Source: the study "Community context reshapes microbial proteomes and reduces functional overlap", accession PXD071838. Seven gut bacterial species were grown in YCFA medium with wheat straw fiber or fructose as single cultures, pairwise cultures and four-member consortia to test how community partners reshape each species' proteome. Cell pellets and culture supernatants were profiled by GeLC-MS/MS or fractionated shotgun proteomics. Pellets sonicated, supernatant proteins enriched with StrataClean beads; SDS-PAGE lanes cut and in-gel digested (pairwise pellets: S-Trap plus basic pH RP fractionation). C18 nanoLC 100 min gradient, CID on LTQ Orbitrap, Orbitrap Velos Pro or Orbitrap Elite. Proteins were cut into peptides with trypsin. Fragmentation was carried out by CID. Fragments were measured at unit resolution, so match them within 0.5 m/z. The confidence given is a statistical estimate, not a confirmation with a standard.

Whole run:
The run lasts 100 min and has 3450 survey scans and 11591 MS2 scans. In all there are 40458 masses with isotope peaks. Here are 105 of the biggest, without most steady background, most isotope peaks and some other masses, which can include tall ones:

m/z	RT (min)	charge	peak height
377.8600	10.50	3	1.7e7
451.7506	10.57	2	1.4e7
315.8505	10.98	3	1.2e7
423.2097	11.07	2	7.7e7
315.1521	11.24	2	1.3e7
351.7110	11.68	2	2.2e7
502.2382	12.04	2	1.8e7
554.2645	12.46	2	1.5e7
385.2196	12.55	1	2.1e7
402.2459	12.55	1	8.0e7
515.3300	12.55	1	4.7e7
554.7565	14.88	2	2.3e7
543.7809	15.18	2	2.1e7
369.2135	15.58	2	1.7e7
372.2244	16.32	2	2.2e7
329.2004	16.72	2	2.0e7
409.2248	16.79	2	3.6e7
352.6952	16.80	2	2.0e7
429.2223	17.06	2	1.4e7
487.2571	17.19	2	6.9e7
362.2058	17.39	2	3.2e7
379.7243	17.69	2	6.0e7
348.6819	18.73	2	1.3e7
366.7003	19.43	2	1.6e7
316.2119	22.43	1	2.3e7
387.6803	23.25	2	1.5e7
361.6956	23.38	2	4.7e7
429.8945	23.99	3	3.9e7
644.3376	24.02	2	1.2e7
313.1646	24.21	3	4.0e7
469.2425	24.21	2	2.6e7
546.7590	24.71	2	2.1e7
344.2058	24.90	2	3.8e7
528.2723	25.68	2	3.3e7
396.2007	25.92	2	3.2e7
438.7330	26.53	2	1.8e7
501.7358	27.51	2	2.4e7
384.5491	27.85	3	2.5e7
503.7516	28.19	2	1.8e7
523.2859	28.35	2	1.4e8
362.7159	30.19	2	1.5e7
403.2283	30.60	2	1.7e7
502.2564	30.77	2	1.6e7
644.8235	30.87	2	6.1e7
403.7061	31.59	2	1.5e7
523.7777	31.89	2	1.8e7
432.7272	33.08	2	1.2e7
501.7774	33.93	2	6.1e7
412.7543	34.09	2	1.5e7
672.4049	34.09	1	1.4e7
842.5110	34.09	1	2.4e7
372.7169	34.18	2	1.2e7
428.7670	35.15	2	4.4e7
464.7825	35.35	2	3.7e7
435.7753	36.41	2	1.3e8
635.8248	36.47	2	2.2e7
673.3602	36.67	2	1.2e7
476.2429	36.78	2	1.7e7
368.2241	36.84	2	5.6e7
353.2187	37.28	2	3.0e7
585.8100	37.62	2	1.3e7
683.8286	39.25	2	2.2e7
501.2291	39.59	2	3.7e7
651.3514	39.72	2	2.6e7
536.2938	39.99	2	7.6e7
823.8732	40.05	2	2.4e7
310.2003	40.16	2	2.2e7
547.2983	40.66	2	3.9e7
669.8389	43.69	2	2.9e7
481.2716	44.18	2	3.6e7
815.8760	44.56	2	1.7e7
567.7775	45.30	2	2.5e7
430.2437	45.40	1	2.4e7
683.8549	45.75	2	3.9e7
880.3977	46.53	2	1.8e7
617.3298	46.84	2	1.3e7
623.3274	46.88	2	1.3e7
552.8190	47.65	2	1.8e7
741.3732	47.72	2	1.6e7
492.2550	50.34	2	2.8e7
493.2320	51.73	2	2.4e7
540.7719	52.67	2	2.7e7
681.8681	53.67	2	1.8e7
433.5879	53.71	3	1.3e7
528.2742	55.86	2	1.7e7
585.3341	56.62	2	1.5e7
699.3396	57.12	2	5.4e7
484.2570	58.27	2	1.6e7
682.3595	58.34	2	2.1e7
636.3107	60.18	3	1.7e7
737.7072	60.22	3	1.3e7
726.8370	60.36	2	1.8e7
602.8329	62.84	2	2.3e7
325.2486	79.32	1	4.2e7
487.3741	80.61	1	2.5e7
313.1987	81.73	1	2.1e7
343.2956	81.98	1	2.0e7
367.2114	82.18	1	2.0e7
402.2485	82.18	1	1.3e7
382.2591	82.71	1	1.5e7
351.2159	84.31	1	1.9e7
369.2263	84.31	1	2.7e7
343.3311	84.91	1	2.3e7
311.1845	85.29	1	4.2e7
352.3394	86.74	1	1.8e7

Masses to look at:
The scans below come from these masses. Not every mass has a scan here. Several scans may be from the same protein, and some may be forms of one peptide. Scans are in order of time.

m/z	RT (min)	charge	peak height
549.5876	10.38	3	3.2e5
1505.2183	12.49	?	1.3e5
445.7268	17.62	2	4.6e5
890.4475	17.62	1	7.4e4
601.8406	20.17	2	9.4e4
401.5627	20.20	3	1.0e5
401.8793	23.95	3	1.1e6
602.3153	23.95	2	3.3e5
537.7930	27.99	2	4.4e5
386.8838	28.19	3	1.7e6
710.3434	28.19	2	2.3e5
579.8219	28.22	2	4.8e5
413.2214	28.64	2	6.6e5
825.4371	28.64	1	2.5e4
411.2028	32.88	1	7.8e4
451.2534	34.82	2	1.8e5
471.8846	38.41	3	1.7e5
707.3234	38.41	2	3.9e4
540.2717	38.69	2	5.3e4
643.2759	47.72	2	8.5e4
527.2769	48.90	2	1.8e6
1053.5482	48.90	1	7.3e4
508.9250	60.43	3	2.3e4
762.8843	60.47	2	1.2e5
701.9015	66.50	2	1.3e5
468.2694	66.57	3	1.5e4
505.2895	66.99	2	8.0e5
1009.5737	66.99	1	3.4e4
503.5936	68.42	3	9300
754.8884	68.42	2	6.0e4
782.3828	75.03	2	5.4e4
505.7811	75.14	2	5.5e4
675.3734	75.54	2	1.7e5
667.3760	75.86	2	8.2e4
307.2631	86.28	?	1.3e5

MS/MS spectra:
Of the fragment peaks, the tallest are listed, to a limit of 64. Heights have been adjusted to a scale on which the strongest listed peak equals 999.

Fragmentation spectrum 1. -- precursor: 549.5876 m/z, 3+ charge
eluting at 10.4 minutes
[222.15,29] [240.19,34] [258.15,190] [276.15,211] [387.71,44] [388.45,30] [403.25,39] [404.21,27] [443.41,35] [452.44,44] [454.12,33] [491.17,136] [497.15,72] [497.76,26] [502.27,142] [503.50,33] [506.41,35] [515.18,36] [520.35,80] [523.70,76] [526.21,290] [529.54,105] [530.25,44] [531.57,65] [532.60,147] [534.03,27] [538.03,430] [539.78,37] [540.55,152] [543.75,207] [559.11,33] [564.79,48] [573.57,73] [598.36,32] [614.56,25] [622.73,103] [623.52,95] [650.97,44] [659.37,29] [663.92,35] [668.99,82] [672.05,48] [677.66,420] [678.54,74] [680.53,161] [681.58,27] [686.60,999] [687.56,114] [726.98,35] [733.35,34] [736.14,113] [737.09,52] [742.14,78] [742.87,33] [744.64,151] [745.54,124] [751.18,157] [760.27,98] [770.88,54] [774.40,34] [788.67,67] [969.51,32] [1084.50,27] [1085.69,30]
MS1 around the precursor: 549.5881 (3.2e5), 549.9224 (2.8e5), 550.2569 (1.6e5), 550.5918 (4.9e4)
Putative peptide: ASEDKKDEGNAPEEK - 99%
Protein: Molecular chaperone HtpG (SAMN02745229_01475, A0A1M5YH52, Butyrivibrio fibrisolvens)
Fragment ions:
258.15,y2-H2O
276.15,y2
403.25,b4
502.27,y4
526.21,y14+++
538.03,b10++
543.75,prec-H2O+++
559.11,y10++
622.73,y11++
659.37,b6
677.66,b13-H2O++
680.53,y12++
686.60,b13++
736.14,y13-H2O++
744.64,y7
751.18,b14++
774.40,b7
788.67,y14++

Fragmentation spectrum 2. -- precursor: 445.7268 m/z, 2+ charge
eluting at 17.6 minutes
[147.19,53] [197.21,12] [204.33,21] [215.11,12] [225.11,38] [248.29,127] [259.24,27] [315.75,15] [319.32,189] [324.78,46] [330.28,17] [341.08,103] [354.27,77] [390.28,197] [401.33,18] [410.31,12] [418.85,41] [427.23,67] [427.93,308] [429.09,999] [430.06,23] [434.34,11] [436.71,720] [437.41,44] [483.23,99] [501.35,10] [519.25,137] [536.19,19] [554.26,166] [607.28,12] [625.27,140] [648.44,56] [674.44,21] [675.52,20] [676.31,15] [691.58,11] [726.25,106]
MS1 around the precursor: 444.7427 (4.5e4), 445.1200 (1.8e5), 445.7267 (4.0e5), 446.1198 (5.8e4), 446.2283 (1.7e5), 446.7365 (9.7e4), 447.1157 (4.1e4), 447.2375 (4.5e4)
Putative peptide: ELEEAATK - 99%
Protein: Molecular chaperone HtpG (SAMN02745229_01475, A0A1M5YH52, Butyrivibrio fibrisolvens)
Fragment ions:
147.19,y1
225.11,b2-H2O
248.29,y2
319.32,y3
324.78,y6++
354.27,b3-H2O
390.28,y4
436.71,prec-H2O++
483.23,b4-H2O
519.25,y5
554.26,b5-H2O
625.27,b6-H2O
648.44,y6

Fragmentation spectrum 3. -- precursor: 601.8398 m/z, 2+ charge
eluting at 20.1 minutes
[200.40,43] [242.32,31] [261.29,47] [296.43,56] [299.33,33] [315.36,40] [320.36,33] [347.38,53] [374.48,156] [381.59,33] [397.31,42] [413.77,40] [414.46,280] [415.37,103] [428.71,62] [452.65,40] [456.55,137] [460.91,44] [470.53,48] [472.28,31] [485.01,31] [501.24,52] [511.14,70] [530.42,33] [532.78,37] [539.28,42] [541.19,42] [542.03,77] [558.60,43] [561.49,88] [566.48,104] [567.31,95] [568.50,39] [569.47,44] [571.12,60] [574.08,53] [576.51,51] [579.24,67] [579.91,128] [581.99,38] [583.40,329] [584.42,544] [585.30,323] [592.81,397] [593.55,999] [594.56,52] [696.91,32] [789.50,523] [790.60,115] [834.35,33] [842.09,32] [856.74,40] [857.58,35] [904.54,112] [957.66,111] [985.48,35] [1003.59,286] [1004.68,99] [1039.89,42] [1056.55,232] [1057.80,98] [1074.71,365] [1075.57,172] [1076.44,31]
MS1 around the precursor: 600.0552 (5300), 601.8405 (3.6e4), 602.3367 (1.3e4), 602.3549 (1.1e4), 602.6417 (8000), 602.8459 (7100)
Putative peptide: KAVDNNTLTVK - 90%
Protein: Molecular chaperone HtpG (SAMN02745229_01475, A0A1M5YH52, Butyrivibrio fibrisolvens)
Fragment ions:
299.33,b3
347.38,y3
397.31,b4-NH3
414.46,b4
415.37,b4 isotope
561.49,y5
592.81,prec-H2O++
789.50,y7
790.60,y7 isotope
904.54,y8
957.66,b9
1003.59,y9
1004.68,y9 isotope
1056.55,b10
1074.71,y10
1075.57,y10 isotope

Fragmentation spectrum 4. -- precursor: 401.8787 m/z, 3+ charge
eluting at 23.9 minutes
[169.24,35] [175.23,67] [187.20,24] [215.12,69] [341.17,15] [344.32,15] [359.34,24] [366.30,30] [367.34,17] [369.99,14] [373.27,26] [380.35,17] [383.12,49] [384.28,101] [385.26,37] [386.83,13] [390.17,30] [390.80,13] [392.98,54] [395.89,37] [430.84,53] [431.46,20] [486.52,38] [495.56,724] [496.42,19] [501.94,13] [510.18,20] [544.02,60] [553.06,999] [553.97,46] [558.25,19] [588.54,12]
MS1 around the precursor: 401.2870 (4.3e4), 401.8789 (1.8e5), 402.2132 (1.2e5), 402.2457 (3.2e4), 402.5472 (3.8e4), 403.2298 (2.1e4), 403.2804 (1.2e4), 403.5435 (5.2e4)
Putative peptide: VDEDRTEIVK - 99%
Protein: Molecular chaperone HtpG (SAMN02745229_01475, A0A1M5YH52, Butyrivibrio fibrisolvens)
Fragment ions:
187.20,a2
215.12,b2
359.34,y3
373.27,y6++
430.84,y7++
495.56,y8++
553.06,y9++

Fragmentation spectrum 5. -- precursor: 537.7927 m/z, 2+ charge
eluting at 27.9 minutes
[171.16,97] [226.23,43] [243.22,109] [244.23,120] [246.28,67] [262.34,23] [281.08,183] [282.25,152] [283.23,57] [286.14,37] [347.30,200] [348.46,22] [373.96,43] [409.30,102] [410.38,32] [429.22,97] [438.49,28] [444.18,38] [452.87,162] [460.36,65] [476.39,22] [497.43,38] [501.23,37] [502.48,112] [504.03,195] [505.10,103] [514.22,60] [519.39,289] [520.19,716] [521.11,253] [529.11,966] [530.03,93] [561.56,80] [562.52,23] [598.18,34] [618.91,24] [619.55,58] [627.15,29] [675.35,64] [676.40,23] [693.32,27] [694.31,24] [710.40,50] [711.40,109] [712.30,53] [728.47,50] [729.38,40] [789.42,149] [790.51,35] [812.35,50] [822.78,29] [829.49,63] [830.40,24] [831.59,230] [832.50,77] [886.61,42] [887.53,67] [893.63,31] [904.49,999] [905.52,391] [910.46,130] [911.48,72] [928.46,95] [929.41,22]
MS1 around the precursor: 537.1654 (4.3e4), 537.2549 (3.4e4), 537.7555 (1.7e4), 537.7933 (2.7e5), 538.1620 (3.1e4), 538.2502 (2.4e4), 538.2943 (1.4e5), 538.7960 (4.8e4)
Relative to scan 3, this peptide measures about 128.09 Da lighter. The peaks in common include that scan's y3, y5, y7 and y8. Moved by the same mass: that scan's b3 to 171.16 (b2 here), b4 to 286.14 (b3 here), b9 to 829.49 (b8 here), b10 to 928.46 (b9 here).
Putative peptide: AVDNNTLTVK - 99%
Protein: Molecular chaperone HtpG (SAMN02745229_01475, A0A1M5YH52, Butyrivibrio fibrisolvens)
Fragment ions:
171.16,b2
246.28,y2
286.14,b3
347.30,y3
452.87,y8++
460.36,y4
502.48,y9++
514.22,b5
529.11,prec-H2O++
561.56,y5
562.52,y5 isotope
598.18,b6-NH3
675.35,y6
676.40,y6 isotope
710.40,b7-H2O
711.40,b7-NH3
712.30,b7-NH3 isotope
728.47,b7
789.42,y7
790.51,y7 isotope
812.35,b8-NH3
829.49,b8
830.40,b8 isotope
887.53,y8-NH3
904.49,y8
905.52,y8 isotope
910.46,b9-H2O
928.46,b9
929.41,b9 isotope

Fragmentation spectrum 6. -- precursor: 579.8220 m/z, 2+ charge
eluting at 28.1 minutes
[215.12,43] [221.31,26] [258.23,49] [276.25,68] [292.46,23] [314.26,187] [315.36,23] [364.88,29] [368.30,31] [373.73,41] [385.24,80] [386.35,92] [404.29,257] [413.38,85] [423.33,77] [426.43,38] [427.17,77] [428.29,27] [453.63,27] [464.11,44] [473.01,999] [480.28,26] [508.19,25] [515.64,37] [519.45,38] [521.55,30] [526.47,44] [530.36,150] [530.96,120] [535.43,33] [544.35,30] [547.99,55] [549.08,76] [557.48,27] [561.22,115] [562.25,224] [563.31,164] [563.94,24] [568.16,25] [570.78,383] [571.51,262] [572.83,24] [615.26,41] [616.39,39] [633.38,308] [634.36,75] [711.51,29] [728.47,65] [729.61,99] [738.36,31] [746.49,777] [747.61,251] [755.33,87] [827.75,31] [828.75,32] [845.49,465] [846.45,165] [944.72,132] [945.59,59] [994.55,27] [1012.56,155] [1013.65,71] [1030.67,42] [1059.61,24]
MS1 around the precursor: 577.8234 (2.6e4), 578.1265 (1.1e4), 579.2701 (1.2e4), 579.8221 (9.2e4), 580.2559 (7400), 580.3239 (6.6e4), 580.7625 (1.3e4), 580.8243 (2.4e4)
Putative peptide: VDVVLNDKEK - 99%
Protein: Molecular chaperone HtpG (SAMN02745229_01475, A0A1M5YH52, Butyrivibrio fibrisolvens)
Fragment ions:
215.12,b2
258.23,y2-H2O
276.25,y2
314.26,b3
373.73,y6++
385.24,a4
386.35,y3-H2O
404.29,y3
413.38,b4
423.33,y7++
473.01,y8++
519.45,y4
526.47,b5
530.36,y9++
570.78,prec-H2O++
615.26,y5-H2O
633.38,y5
634.36,y5 isotope
728.47,y6-H2O
738.36,b7-NH3
746.49,y6
747.61,y6 isotope
755.33,b7
845.49,y7
846.45,y7 isotope
944.72,y8
945.59,y8 isotope
994.55,b9-H2O
1012.56,b9
1013.65,b9 isotope
1059.61,y9

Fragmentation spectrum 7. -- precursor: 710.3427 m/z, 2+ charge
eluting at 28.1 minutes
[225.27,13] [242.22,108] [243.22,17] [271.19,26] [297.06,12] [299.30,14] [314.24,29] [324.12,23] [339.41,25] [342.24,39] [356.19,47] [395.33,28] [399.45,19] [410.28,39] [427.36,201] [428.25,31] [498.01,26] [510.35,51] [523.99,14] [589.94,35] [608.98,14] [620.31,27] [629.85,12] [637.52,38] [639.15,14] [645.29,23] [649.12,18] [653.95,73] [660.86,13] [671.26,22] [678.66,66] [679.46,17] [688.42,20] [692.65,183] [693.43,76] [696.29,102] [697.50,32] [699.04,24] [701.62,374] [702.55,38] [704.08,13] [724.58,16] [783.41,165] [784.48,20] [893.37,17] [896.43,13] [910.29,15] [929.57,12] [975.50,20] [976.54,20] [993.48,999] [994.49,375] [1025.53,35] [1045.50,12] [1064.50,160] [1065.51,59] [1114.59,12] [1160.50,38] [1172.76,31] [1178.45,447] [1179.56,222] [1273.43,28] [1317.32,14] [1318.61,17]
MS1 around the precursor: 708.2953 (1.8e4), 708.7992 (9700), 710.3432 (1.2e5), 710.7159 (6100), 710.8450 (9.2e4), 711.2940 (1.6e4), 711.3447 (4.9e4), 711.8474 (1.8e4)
Putative peptide: IQNAPLSGEDM[Oxidation]TK - 99%
Protein: Molecular chaperone HtpG (SAMN02745229_01475, A0A1M5YH52, Butyrivibrio fibrisolvens)
Fragment ions:
242.22,b2
356.19,b3
395.33,y3
410.28,b4-NH3
427.36,b4
428.25,b4 isotope
510.35,y4
589.94,y11++
620.31,b6-NH3
637.52,b6
653.95,y12++
696.29,y6
701.62,prec-H2O++
783.41,y7
784.48,y7 isotope
975.50,y9-H2O
993.48,y9
994.49,y9 isotope
1025.53,b10
1064.50,y10
1065.51,y10 isotope
1160.50,y11-H2O
1172.76,b11
1178.45,y11
1179.56,y11 isotope

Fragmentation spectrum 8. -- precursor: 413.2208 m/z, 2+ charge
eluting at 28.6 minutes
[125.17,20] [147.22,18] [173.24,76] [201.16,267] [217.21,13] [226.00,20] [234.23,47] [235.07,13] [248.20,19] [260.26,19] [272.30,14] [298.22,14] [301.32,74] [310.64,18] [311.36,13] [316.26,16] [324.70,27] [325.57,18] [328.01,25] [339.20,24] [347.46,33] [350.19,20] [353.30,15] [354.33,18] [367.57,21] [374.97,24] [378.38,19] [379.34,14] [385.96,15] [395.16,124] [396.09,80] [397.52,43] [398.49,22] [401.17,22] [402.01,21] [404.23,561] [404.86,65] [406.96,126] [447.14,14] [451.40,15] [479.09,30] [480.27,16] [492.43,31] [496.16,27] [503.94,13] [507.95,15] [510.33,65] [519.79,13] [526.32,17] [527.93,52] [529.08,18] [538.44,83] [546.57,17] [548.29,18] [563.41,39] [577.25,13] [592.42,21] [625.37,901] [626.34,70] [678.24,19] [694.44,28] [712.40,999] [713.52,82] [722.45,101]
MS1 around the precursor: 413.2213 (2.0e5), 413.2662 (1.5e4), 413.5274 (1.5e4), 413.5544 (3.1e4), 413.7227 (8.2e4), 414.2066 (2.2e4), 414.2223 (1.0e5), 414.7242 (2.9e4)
Putative peptide: ISDYISK - 99%
Protein: Molecular chaperone HtpG (SAMN02745229_01475, A0A1M5YH52, Butyrivibrio fibrisolvens)
Fragment ions:
173.24,a2
201.16,b2
234.23,y2
404.23,prec-H2O++
510.33,y4
592.42,b5
625.37,y5
626.34,y5 isotope
694.44,y6-H2O
712.40,y6
713.52,y6 isotope

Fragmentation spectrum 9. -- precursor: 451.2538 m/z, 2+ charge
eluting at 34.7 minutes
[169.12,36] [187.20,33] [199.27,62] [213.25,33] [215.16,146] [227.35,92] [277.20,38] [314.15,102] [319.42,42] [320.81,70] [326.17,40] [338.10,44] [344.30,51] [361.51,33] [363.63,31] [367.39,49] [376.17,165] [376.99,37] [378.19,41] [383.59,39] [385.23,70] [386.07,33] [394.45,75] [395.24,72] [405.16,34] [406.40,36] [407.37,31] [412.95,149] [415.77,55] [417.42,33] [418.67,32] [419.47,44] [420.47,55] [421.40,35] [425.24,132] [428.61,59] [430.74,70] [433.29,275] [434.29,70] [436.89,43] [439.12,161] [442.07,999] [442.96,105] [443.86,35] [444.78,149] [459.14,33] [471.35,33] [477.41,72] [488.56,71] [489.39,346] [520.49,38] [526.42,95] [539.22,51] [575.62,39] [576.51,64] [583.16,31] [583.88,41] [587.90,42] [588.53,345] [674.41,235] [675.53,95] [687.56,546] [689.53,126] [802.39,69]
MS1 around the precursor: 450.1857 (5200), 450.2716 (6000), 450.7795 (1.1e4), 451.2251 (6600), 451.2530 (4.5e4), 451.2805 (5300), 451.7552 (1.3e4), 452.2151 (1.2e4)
Against scan 6, this peptide measures about 257.14 Da lighter. The peaks in common include scan 6's b2, b3 and b5. Moved by the same mass: scan 6's y5 to 376.17 (y3 here), y6 to 489.39 (y4 here), y7 to 588.53 (y5 here), y8 to 687.56 (y6 here).
Putative peptide: VDVVLNDK - 99%
Protein: Molecular chaperone HtpG (SAMN02745229_01475, A0A1M5YH52, Butyrivibrio fibrisolvens)
Fragment ions:
187.20,a2
215.16,b2
314.15,b3
376.17,y3
376.99,y3 isotope
442.07,prec-H2O++
471.35,y4-H2O
489.39,y4
526.42,b5
588.53,y5
687.56,y6

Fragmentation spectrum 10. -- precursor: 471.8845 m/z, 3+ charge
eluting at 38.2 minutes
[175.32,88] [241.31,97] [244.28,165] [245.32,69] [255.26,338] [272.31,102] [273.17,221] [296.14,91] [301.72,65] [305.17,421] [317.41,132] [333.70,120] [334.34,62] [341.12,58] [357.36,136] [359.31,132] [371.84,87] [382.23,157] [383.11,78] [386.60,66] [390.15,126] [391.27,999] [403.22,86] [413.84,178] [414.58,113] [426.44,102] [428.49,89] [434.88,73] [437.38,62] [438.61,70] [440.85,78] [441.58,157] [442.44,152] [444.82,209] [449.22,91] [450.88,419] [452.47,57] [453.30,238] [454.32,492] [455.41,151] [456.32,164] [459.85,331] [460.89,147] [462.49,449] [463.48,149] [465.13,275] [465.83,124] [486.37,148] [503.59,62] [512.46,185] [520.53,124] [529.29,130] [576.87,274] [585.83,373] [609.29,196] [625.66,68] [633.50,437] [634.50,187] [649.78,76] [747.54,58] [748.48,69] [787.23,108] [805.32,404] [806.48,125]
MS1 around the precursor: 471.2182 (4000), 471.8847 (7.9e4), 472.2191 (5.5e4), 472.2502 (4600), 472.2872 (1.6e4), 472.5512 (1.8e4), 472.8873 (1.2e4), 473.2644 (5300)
Putative peptide: KM[Oxidation]DAM[Oxidation]GDFELPK - 99%
Protein: Molecular chaperone HtpG (SAMN02745229_01475, A0A1M5YH52, Butyrivibrio fibrisolvens)
Fragment ions:
244.28,y2
305.17,b5++
317.41,y5++
333.70,b6++
357.36,y3
382.23,b7-H2O++
391.27,b3 or b7++
403.22,y7++
486.37,y4
512.46,y9++
529.29,b9++
576.87,b10-H2O++
585.83,b10++
609.29,b5
633.50,y5
748.48,y6

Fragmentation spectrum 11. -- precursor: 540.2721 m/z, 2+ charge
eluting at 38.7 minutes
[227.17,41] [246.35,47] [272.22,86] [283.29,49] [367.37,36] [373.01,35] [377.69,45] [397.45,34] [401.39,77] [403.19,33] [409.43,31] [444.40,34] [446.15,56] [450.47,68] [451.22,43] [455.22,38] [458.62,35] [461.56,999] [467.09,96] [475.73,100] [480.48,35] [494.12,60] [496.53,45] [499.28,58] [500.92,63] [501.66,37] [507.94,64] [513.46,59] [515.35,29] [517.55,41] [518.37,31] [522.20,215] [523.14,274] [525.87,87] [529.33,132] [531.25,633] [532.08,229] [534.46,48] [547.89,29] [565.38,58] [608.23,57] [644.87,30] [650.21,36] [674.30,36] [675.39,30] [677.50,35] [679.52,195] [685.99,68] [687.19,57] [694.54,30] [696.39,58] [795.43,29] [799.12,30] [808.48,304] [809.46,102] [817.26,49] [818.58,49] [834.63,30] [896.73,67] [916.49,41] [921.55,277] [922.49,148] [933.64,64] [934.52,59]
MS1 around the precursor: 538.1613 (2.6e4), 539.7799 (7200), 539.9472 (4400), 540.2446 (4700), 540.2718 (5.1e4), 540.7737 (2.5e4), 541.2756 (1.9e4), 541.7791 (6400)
Putative peptide: SALQ[Deamidated]NDGFVK - 98%
Protein: Molecular chaperone HtpG (SAMN02745229_01475, A0A1M5YH52, Butyrivibrio fibrisolvens)
Fragment ions:
246.35,y2
272.22,b3
401.39,b4
450.47,y4
461.56,y8++
515.35,b5
531.25,prec-H2O++
565.38,y5
679.52,y6
808.48,y7
809.46,y7 isotope
834.63,b8
916.49,b9-NH3
921.55,y8
922.49,y8 isotope
933.64,b9

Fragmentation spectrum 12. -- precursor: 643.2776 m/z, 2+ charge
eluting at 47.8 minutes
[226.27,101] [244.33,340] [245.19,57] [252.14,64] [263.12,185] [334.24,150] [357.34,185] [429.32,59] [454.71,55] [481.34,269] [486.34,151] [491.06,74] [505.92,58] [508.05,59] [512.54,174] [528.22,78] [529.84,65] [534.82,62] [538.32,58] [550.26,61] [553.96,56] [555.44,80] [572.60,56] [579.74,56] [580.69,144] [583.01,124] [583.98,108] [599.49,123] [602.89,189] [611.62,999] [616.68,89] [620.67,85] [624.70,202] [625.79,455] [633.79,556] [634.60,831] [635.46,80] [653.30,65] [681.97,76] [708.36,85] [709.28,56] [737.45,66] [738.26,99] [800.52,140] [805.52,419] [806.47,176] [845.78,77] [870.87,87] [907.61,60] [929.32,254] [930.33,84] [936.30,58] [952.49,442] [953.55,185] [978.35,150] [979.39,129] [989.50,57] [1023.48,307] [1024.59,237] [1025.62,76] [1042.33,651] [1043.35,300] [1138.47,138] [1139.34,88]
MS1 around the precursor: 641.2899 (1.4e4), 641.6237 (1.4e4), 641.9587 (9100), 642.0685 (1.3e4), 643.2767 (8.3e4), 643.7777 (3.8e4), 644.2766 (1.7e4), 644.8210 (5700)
Compared with scan 10, the neutral mass is about 128.09 Da lighter. Recurring here: that scan's y2, y3, y4 and y9++. Shifted by that mass: scan 10's b5 to 481.34 (b4 here).
Putative peptide: M[Oxidation]DAM[Oxidation]GDFELPK - 99%
Protein: Molecular chaperone HtpG (SAMN02745229_01475, A0A1M5YH52, Butyrivibrio fibrisolvens)
Fragment ions:
226.27,y2-H2O
244.33,y2
263.12,b2
334.24,b3
357.34,y3
481.34,b4
486.34,y4
512.54,y9++
538.32,b5
634.60,prec-H2O++
653.30,b6
800.52,b7
805.52,y7
806.47,y7 isotope
929.32,b8
930.33,b8 isotope
952.49,y8
953.55,y8 isotope
1023.48,y9
1024.59,y9 isotope
1042.33,b9
1043.35,b9 isotope
1138.47,y10
1139.34,y10 isotope

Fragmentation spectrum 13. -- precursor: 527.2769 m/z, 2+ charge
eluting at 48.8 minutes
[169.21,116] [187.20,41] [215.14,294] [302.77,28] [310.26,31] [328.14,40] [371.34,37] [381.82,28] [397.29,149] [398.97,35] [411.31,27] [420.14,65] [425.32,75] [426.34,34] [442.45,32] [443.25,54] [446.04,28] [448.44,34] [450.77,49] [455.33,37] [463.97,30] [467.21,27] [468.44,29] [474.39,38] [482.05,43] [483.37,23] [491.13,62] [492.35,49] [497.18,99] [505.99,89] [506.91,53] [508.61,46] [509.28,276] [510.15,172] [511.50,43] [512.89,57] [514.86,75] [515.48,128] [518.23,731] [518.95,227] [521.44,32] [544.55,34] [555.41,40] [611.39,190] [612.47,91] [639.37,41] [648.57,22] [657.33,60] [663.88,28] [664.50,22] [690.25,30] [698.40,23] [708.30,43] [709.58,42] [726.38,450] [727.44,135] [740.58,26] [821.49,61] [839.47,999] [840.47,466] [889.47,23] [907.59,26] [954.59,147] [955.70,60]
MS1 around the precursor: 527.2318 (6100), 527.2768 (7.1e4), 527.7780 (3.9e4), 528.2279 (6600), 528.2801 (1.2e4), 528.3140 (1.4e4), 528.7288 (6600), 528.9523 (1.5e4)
Putative peptide: VDIDTLSYK - 99%
Protein: Molecular chaperone HtpG (SAMN02745229_01475, A0A1M5YH52, Butyrivibrio fibrisolvens)
Fragment ions:
187.20,a2
215.14,b2
328.14,b3
397.29,y3
425.32,b4-H2O
443.25,b4
518.23,prec-H2O++
611.39,y5
612.47,y5 isotope
639.37,b6-H2O
657.33,b6
708.30,y6-H2O
726.38,y6
727.44,y6 isotope
821.49,y7-H2O
839.47,y7
840.47,y7 isotope
889.47,b8-H2O
907.59,b8
954.59,y8
955.70,y8 isotope

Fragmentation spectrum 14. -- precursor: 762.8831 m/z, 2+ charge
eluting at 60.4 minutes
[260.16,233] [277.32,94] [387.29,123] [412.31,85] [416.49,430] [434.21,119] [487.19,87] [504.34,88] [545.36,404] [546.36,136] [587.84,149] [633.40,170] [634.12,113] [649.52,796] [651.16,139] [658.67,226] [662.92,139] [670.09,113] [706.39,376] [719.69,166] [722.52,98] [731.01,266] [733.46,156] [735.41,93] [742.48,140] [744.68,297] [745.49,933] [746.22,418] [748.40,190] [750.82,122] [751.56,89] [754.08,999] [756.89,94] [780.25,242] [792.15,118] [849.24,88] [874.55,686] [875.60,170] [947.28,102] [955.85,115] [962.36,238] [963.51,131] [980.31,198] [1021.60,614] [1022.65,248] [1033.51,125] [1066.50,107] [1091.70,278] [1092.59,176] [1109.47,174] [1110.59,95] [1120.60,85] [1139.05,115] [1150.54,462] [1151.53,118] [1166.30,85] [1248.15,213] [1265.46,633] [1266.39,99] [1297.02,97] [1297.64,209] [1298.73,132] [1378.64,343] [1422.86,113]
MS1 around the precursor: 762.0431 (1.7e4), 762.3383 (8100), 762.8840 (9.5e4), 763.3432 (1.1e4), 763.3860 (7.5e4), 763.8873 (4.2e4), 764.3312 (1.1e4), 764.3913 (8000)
Putative peptide: INM[Oxidation]EFESIEGVIK - 99%
Protein: Molecular chaperone HtpG (SAMN02745229_01475, A0A1M5YH52, Butyrivibrio fibrisolvens)
Fragment ions:
260.16,y2
416.49,y4
487.19,b4-NH3
504.34,b4
545.36,y5
546.36,y5 isotope
633.40,b5-H2O
634.12,b5-NH3
649.52,y11++
651.16,b5
658.67,y6
706.39,y12++
745.49,y7
754.08,prec-H2O++
780.25,b6
849.24,b7-H2O
874.55,y8
875.60,y8 isotope
962.36,b8-H2O
963.51,b8-H2O isotope
980.31,b8
1021.60,y9
1022.65,y9 isotope
1109.47,b9
1110.59,b9 isotope
1150.54,y10
1151.53,y10 isotope
1265.46,b11
1266.39,b11 isotope
1297.64,y11
1298.73,y11 isotope
1378.64,b12

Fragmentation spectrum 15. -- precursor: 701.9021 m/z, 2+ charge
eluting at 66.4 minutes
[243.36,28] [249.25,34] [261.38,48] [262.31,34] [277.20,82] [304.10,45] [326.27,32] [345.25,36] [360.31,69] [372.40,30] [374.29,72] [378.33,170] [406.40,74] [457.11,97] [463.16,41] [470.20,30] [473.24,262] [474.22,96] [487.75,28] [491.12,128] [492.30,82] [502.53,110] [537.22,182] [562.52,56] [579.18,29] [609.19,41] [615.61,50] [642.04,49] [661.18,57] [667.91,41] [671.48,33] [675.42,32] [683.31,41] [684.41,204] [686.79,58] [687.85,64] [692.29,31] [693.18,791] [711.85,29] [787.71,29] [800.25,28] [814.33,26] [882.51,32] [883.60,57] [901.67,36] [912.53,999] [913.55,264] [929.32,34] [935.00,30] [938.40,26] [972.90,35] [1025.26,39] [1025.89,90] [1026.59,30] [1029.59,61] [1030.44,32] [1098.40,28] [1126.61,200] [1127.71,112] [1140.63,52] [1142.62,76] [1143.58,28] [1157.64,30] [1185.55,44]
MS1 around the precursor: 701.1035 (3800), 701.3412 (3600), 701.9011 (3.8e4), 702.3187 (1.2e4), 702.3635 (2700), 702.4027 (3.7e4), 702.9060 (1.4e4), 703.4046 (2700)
Putative peptide: YLTLPEALQINK - 99%
Protein: Molecular chaperone HtpG (SAMN02745229_01475, A0A1M5YH52, Butyrivibrio fibrisolvens)
Fragment ions:
249.25,a2
261.38,y2
277.20,b2
360.31,b3-H2O
374.29,y3
378.33,b3
457.11,y8++
473.24,b4-H2O
474.22,b4-H2O isotope
491.12,b4
502.53,y4
615.61,y5
693.18,prec-H2O++
883.60,b8-H2O
901.67,b8
912.53,y8
913.55,y8 isotope
1025.89,y9
1029.59,b9
1030.44,b9 isotope
1126.61,y10
1127.71,y10 isotope
1142.62,b10
1143.58,b10 isotope

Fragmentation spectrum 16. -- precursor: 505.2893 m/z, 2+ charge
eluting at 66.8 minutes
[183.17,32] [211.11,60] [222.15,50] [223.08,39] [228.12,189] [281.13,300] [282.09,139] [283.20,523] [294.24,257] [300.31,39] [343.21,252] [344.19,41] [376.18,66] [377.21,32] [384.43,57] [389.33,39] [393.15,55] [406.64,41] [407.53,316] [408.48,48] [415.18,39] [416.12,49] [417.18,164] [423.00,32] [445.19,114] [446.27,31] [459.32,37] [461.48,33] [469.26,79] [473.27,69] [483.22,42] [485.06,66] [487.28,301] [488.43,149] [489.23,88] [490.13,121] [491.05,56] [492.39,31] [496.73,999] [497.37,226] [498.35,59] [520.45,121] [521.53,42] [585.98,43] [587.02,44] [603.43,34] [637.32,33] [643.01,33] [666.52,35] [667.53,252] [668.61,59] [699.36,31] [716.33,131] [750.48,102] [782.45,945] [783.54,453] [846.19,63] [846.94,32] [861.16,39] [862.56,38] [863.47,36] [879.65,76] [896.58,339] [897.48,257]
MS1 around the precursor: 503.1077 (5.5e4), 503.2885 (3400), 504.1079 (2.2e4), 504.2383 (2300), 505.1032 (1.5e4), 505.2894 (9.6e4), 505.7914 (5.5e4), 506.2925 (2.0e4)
Putative peptide: INDFILFK - 99%
Protein: Molecular chaperone HtpG (SAMN02745229_01475, A0A1M5YH52, Butyrivibrio fibrisolvens)
Fragment ions:
211.11,b2-NH3
228.12,b2
294.24,y2
343.21,b3
389.33,y3-H2O
407.53,y3
408.48,y3 isotope
473.27,b4-NH3
490.13,b4
496.73,prec-H2O++
520.45,y4
521.53,y4 isotope
603.43,b5
667.53,y5
668.61,y5 isotope
699.36,b6-NH3
716.33,b6
782.45,y6
783.54,y6 isotope
896.58,y7

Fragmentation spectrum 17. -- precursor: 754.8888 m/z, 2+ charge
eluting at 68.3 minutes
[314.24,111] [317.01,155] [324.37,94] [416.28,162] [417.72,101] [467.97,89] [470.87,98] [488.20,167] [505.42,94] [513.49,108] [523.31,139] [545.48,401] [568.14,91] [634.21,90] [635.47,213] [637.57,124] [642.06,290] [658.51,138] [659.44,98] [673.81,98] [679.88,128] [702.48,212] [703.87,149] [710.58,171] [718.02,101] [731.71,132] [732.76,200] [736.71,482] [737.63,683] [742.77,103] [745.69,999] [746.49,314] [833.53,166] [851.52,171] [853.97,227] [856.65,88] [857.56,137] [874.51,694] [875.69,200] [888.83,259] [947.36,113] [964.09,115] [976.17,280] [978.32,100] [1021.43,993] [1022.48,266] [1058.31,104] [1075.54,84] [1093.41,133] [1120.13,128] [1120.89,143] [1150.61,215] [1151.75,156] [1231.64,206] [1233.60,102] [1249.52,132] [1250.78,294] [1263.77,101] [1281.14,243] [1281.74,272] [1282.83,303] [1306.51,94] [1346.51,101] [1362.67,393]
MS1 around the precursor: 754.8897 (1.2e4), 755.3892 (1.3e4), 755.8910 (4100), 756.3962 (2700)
Against scan 14, this peptide measures about 15.99 Da lighter. Recurring here: scan 14's y4, y5, y6, y8 and y9. Moved by the same mass: scan 14's b4 to 488.20, b5 to 635.47, b9 to 1093.41, b11 to 1249.52, b12 to 1362.67.
Putative peptide: INMEFESIEGVIK - 99%
Protein: Molecular chaperone HtpG (SAMN02745229_01475, A0A1M5YH52, Butyrivibrio fibrisolvens)
Fragment ions:
416.28,y4
488.20,b4
545.48,y5
635.47,b5
658.51,y6
833.53,b7-H2O
851.52,b7
857.56,y8-NH3
874.51,y8
875.69,y8 isotope
1021.43,y9
1022.48,y9 isotope
1075.54,b9-H2O
1093.41,b9
1150.61,b10 or y10
1231.64,b11-H2O
1249.52,b11
1263.77,y11-H2O
1281.74,y11
1362.67,b12

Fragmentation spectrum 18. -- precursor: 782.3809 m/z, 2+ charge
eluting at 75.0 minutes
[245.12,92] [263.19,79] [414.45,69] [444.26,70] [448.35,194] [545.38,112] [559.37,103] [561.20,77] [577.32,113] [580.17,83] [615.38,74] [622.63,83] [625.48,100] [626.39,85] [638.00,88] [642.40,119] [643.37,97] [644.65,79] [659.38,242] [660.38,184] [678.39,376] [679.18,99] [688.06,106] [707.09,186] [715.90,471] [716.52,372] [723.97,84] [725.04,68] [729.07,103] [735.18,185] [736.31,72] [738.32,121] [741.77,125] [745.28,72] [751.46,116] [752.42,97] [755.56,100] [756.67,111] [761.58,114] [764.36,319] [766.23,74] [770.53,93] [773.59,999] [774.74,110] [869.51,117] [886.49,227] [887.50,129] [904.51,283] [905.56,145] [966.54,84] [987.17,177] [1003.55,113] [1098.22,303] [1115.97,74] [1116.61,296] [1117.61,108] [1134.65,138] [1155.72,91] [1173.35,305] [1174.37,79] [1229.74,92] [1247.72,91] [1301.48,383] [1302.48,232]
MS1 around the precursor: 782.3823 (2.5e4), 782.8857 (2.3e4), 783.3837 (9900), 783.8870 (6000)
Putative peptide: SNDIMVLLTEGKED - 99%
Protein: Molecular chaperone HtpG (SAMN02745229_01475, A0A1M5YH52, Butyrivibrio fibrisolvens)
Fragment ions:
245.12,y2-H2O
263.19,y2
448.35,y4
561.20,b5
577.32,y5
615.38,y11-H2O++
642.40,b6-H2O
678.39,y6
715.90,b13++
773.59,prec-H2O++
869.51,b8-NH3
886.49,b8
904.51,y8
905.56,y8 isotope
1003.55,y9
1116.61,b10
1134.65,y10
1247.72,y11

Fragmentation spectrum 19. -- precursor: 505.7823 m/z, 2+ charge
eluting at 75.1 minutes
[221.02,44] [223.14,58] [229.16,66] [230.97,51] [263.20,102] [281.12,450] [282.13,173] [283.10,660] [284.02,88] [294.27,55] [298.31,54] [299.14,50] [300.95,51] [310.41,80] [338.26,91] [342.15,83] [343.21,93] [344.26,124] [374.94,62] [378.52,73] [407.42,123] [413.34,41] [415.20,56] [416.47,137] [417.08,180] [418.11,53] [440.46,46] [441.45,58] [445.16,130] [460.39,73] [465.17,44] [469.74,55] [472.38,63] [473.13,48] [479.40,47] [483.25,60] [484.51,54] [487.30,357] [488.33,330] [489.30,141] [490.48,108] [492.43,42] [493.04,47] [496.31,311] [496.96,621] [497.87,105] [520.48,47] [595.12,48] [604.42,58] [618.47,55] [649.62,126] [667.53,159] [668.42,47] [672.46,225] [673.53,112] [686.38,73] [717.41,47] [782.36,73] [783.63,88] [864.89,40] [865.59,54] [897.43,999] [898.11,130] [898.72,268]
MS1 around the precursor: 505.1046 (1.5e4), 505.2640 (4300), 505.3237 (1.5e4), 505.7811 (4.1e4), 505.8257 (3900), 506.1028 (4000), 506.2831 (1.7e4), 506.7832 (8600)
Against scan 16, this peptide measures about 0.99 Da heavier. The peaks in common include that scan's y2, y3, y4 and y5.
Putative peptide: IN[Deamidated]DFILFK - 99%
Protein: Molecular chaperone HtpG (SAMN02745229_01475, A0A1M5YH52, Butyrivibrio fibrisolvens)
Fragment ions:
229.16,b2
294.27,y2
344.26,b3
407.42,y3
496.96,prec-H2O++
520.48,y4
604.42,b5
667.53,y5
668.42,y5 isotope
717.41,b6
897.43,y7

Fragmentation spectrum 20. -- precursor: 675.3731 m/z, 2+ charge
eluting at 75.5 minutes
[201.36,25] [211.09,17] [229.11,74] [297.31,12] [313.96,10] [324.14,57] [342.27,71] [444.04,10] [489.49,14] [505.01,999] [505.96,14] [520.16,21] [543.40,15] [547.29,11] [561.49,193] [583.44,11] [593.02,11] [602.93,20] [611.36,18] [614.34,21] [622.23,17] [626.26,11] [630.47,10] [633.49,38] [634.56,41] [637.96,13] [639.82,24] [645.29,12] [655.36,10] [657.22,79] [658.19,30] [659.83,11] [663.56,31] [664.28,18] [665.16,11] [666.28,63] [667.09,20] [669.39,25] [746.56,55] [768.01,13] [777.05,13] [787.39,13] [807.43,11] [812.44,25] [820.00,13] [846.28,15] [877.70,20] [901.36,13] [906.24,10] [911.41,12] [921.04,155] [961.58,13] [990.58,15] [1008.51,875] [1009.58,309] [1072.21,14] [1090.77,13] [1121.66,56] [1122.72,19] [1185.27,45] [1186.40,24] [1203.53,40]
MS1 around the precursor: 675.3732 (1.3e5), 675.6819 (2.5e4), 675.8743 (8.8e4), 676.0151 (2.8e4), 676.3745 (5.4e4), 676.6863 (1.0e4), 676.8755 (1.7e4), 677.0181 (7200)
Putative peptide: EVIPDYLM[Oxidation]LLK - 99%
Protein: Molecular chaperone HtpG (SAMN02745229_01475, A0A1M5YH52, Butyrivibrio fibrisolvens)
Fragment ions:
229.11,b2
324.14,b3-H2O
342.27,b3
505.01,y8++
520.16,y4
561.49,y9++
633.49,y5
666.28,prec-H2O++
812.44,b7-H2O
1008.51,y8
1009.58,y8 isotope
1121.66,y9
1122.72,y9 isotope
1203.53,b10

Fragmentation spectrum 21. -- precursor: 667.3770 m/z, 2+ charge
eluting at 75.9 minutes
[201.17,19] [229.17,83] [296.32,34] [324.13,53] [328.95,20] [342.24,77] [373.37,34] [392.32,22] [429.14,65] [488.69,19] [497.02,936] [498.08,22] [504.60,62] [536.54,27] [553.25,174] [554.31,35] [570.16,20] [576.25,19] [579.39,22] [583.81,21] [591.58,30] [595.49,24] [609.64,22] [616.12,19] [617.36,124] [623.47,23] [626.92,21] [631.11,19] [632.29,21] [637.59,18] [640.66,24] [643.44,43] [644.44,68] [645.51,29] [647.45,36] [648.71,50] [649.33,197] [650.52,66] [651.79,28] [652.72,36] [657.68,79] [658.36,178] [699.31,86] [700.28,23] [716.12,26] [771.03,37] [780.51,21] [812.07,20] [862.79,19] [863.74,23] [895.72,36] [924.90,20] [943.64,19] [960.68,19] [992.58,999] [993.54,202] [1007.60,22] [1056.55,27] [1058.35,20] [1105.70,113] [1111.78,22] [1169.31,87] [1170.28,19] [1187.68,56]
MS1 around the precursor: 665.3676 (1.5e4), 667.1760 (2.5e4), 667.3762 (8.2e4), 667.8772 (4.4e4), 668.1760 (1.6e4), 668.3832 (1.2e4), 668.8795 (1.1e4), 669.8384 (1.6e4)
Against scan 20, the neutral mass is about 15.99 Da lighter. Recurring here: scan 20's b2 and b3. Moved by the same mass, divided by the ion's charge: scan 20's y5 to 617.36, y8 to 992.58, y8++ to 497.02, y9 to 1105.70, y9++ to 553.25.
Putative peptide: EVIPDYLMLLK - 99%
Protein: Molecular chaperone HtpG (SAMN02745229_01475, A0A1M5YH52, Butyrivibrio fibrisolvens)
Fragment ions:
201.17,a2
229.17,b2
342.24,b3
373.37,y3
497.02,y8++
553.25,y9++
554.31,b5
617.36,y5
658.36,prec-H2O++
699.31,b6-H2O
700.28,b6-H2O isotope
780.51,y6
992.58,y8
993.54,y8 isotope
1056.55,b9-H2O
1105.70,y9

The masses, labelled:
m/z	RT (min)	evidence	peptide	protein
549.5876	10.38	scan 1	ASEDKKDEGNAPEEK	Molecular chaperone HtpG (A0A1M5YH52)
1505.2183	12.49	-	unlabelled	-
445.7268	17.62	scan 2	ELEEAATK	Molecular chaperone HtpG (A0A1M5YH52)
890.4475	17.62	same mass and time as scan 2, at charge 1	ELEEAATK	Molecular chaperone HtpG (A0A1M5YH52)
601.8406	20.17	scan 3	KAVDNNTLTVK	Molecular chaperone HtpG (A0A1M5YH52)
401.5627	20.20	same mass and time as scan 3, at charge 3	KAVDNNTLTVK	Molecular chaperone HtpG (A0A1M5YH52)
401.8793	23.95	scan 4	VDEDRTEIVK	Molecular chaperone HtpG (A0A1M5YH52)
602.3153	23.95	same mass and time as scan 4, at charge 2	VDEDRTEIVK	Molecular chaperone HtpG (A0A1M5YH52)
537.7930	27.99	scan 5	AVDNNTLTVK	Molecular chaperone HtpG (A0A1M5YH52)
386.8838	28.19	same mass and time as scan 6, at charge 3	VDVVLNDKEK	Molecular chaperone HtpG (A0A1M5YH52)
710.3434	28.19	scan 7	IQNAPLSGEDM[Oxidation]TK	Molecular chaperone HtpG (A0A1M5YH52)
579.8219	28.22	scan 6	VDVVLNDKEK	Molecular chaperone HtpG (A0A1M5YH52)
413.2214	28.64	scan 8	ISDYISK	Molecular chaperone HtpG (A0A1M5YH52)
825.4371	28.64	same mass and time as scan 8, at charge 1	ISDYISK	Molecular chaperone HtpG (A0A1M5YH52)
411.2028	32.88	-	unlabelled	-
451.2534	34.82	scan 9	VDVVLNDK	Molecular chaperone HtpG (A0A1M5YH52)
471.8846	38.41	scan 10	KM[Oxidation]DAM[Oxidation]GDFELPK	Molecular chaperone HtpG (A0A1M5YH52)
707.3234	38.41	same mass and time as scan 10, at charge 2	KM[Oxidation]DAM[Oxidation]GDFELPK	Molecular chaperone HtpG (A0A1M5YH52)
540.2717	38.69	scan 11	SALQ[Deamidated]NDGFVK	Molecular chaperone HtpG (A0A1M5YH52)
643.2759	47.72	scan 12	M[Oxidation]DAM[Oxidation]GDFELPK	Molecular chaperone HtpG (A0A1M5YH52)
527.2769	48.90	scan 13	VDIDTLSYK	Molecular chaperone HtpG (A0A1M5YH52)
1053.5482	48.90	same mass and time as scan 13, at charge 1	VDIDTLSYK	Molecular chaperone HtpG (A0A1M5YH52)
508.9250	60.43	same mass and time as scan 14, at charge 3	INM[Oxidation]EFESIEGVIK	Molecular chaperone HtpG (A0A1M5YH52)
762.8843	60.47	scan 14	INM[Oxidation]EFESIEGVIK	Molecular chaperone HtpG (A0A1M5YH52)
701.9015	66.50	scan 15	YLTLPEALQINK	Molecular chaperone HtpG (A0A1M5YH52)
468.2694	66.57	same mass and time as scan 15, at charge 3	YLTLPEALQINK	Molecular chaperone HtpG (A0A1M5YH52)
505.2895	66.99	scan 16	INDFILFK	Molecular chaperone HtpG (A0A1M5YH52)
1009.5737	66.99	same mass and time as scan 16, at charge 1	INDFILFK	Molecular chaperone HtpG (A0A1M5YH52)
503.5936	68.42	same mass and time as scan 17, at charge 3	INMEFESIEGVIK	Molecular chaperone HtpG (A0A1M5YH52)
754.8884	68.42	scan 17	INMEFESIEGVIK	Molecular chaperone HtpG (A0A1M5YH52)
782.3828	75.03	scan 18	SNDIMVLLTEGKED	Molecular chaperone HtpG (A0A1M5YH52)
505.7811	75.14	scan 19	IN[Deamidated]DFILFK	Molecular chaperone HtpG (A0A1M5YH52)
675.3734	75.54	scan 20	EVIPDYLM[Oxidation]LLK	Molecular chaperone HtpG (A0A1M5YH52)
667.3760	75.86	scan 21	EVIPDYLMLLK	Molecular chaperone HtpG (A0A1M5YH52)
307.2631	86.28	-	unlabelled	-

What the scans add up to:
- Scans 1, 2, 3, 4, 5, 6, 7, 8, 9, 10, 11, 12, 13, 14, 15, 16, 17, 18, 19, 20 and 21: 18 peptides of Molecular chaperone HtpG (SAMN02745229_01475, A0A1M5YH52, Butyrivibrio fibrisolvens). These scans cover residues 47-58, 64-73, 135-143, 210-219, 239-253, 320-332, 346-356, 371-380, 382-388, 430-437, 443-454, 575-582, 589-599, 680-692 and 697-710 of its 710 residues.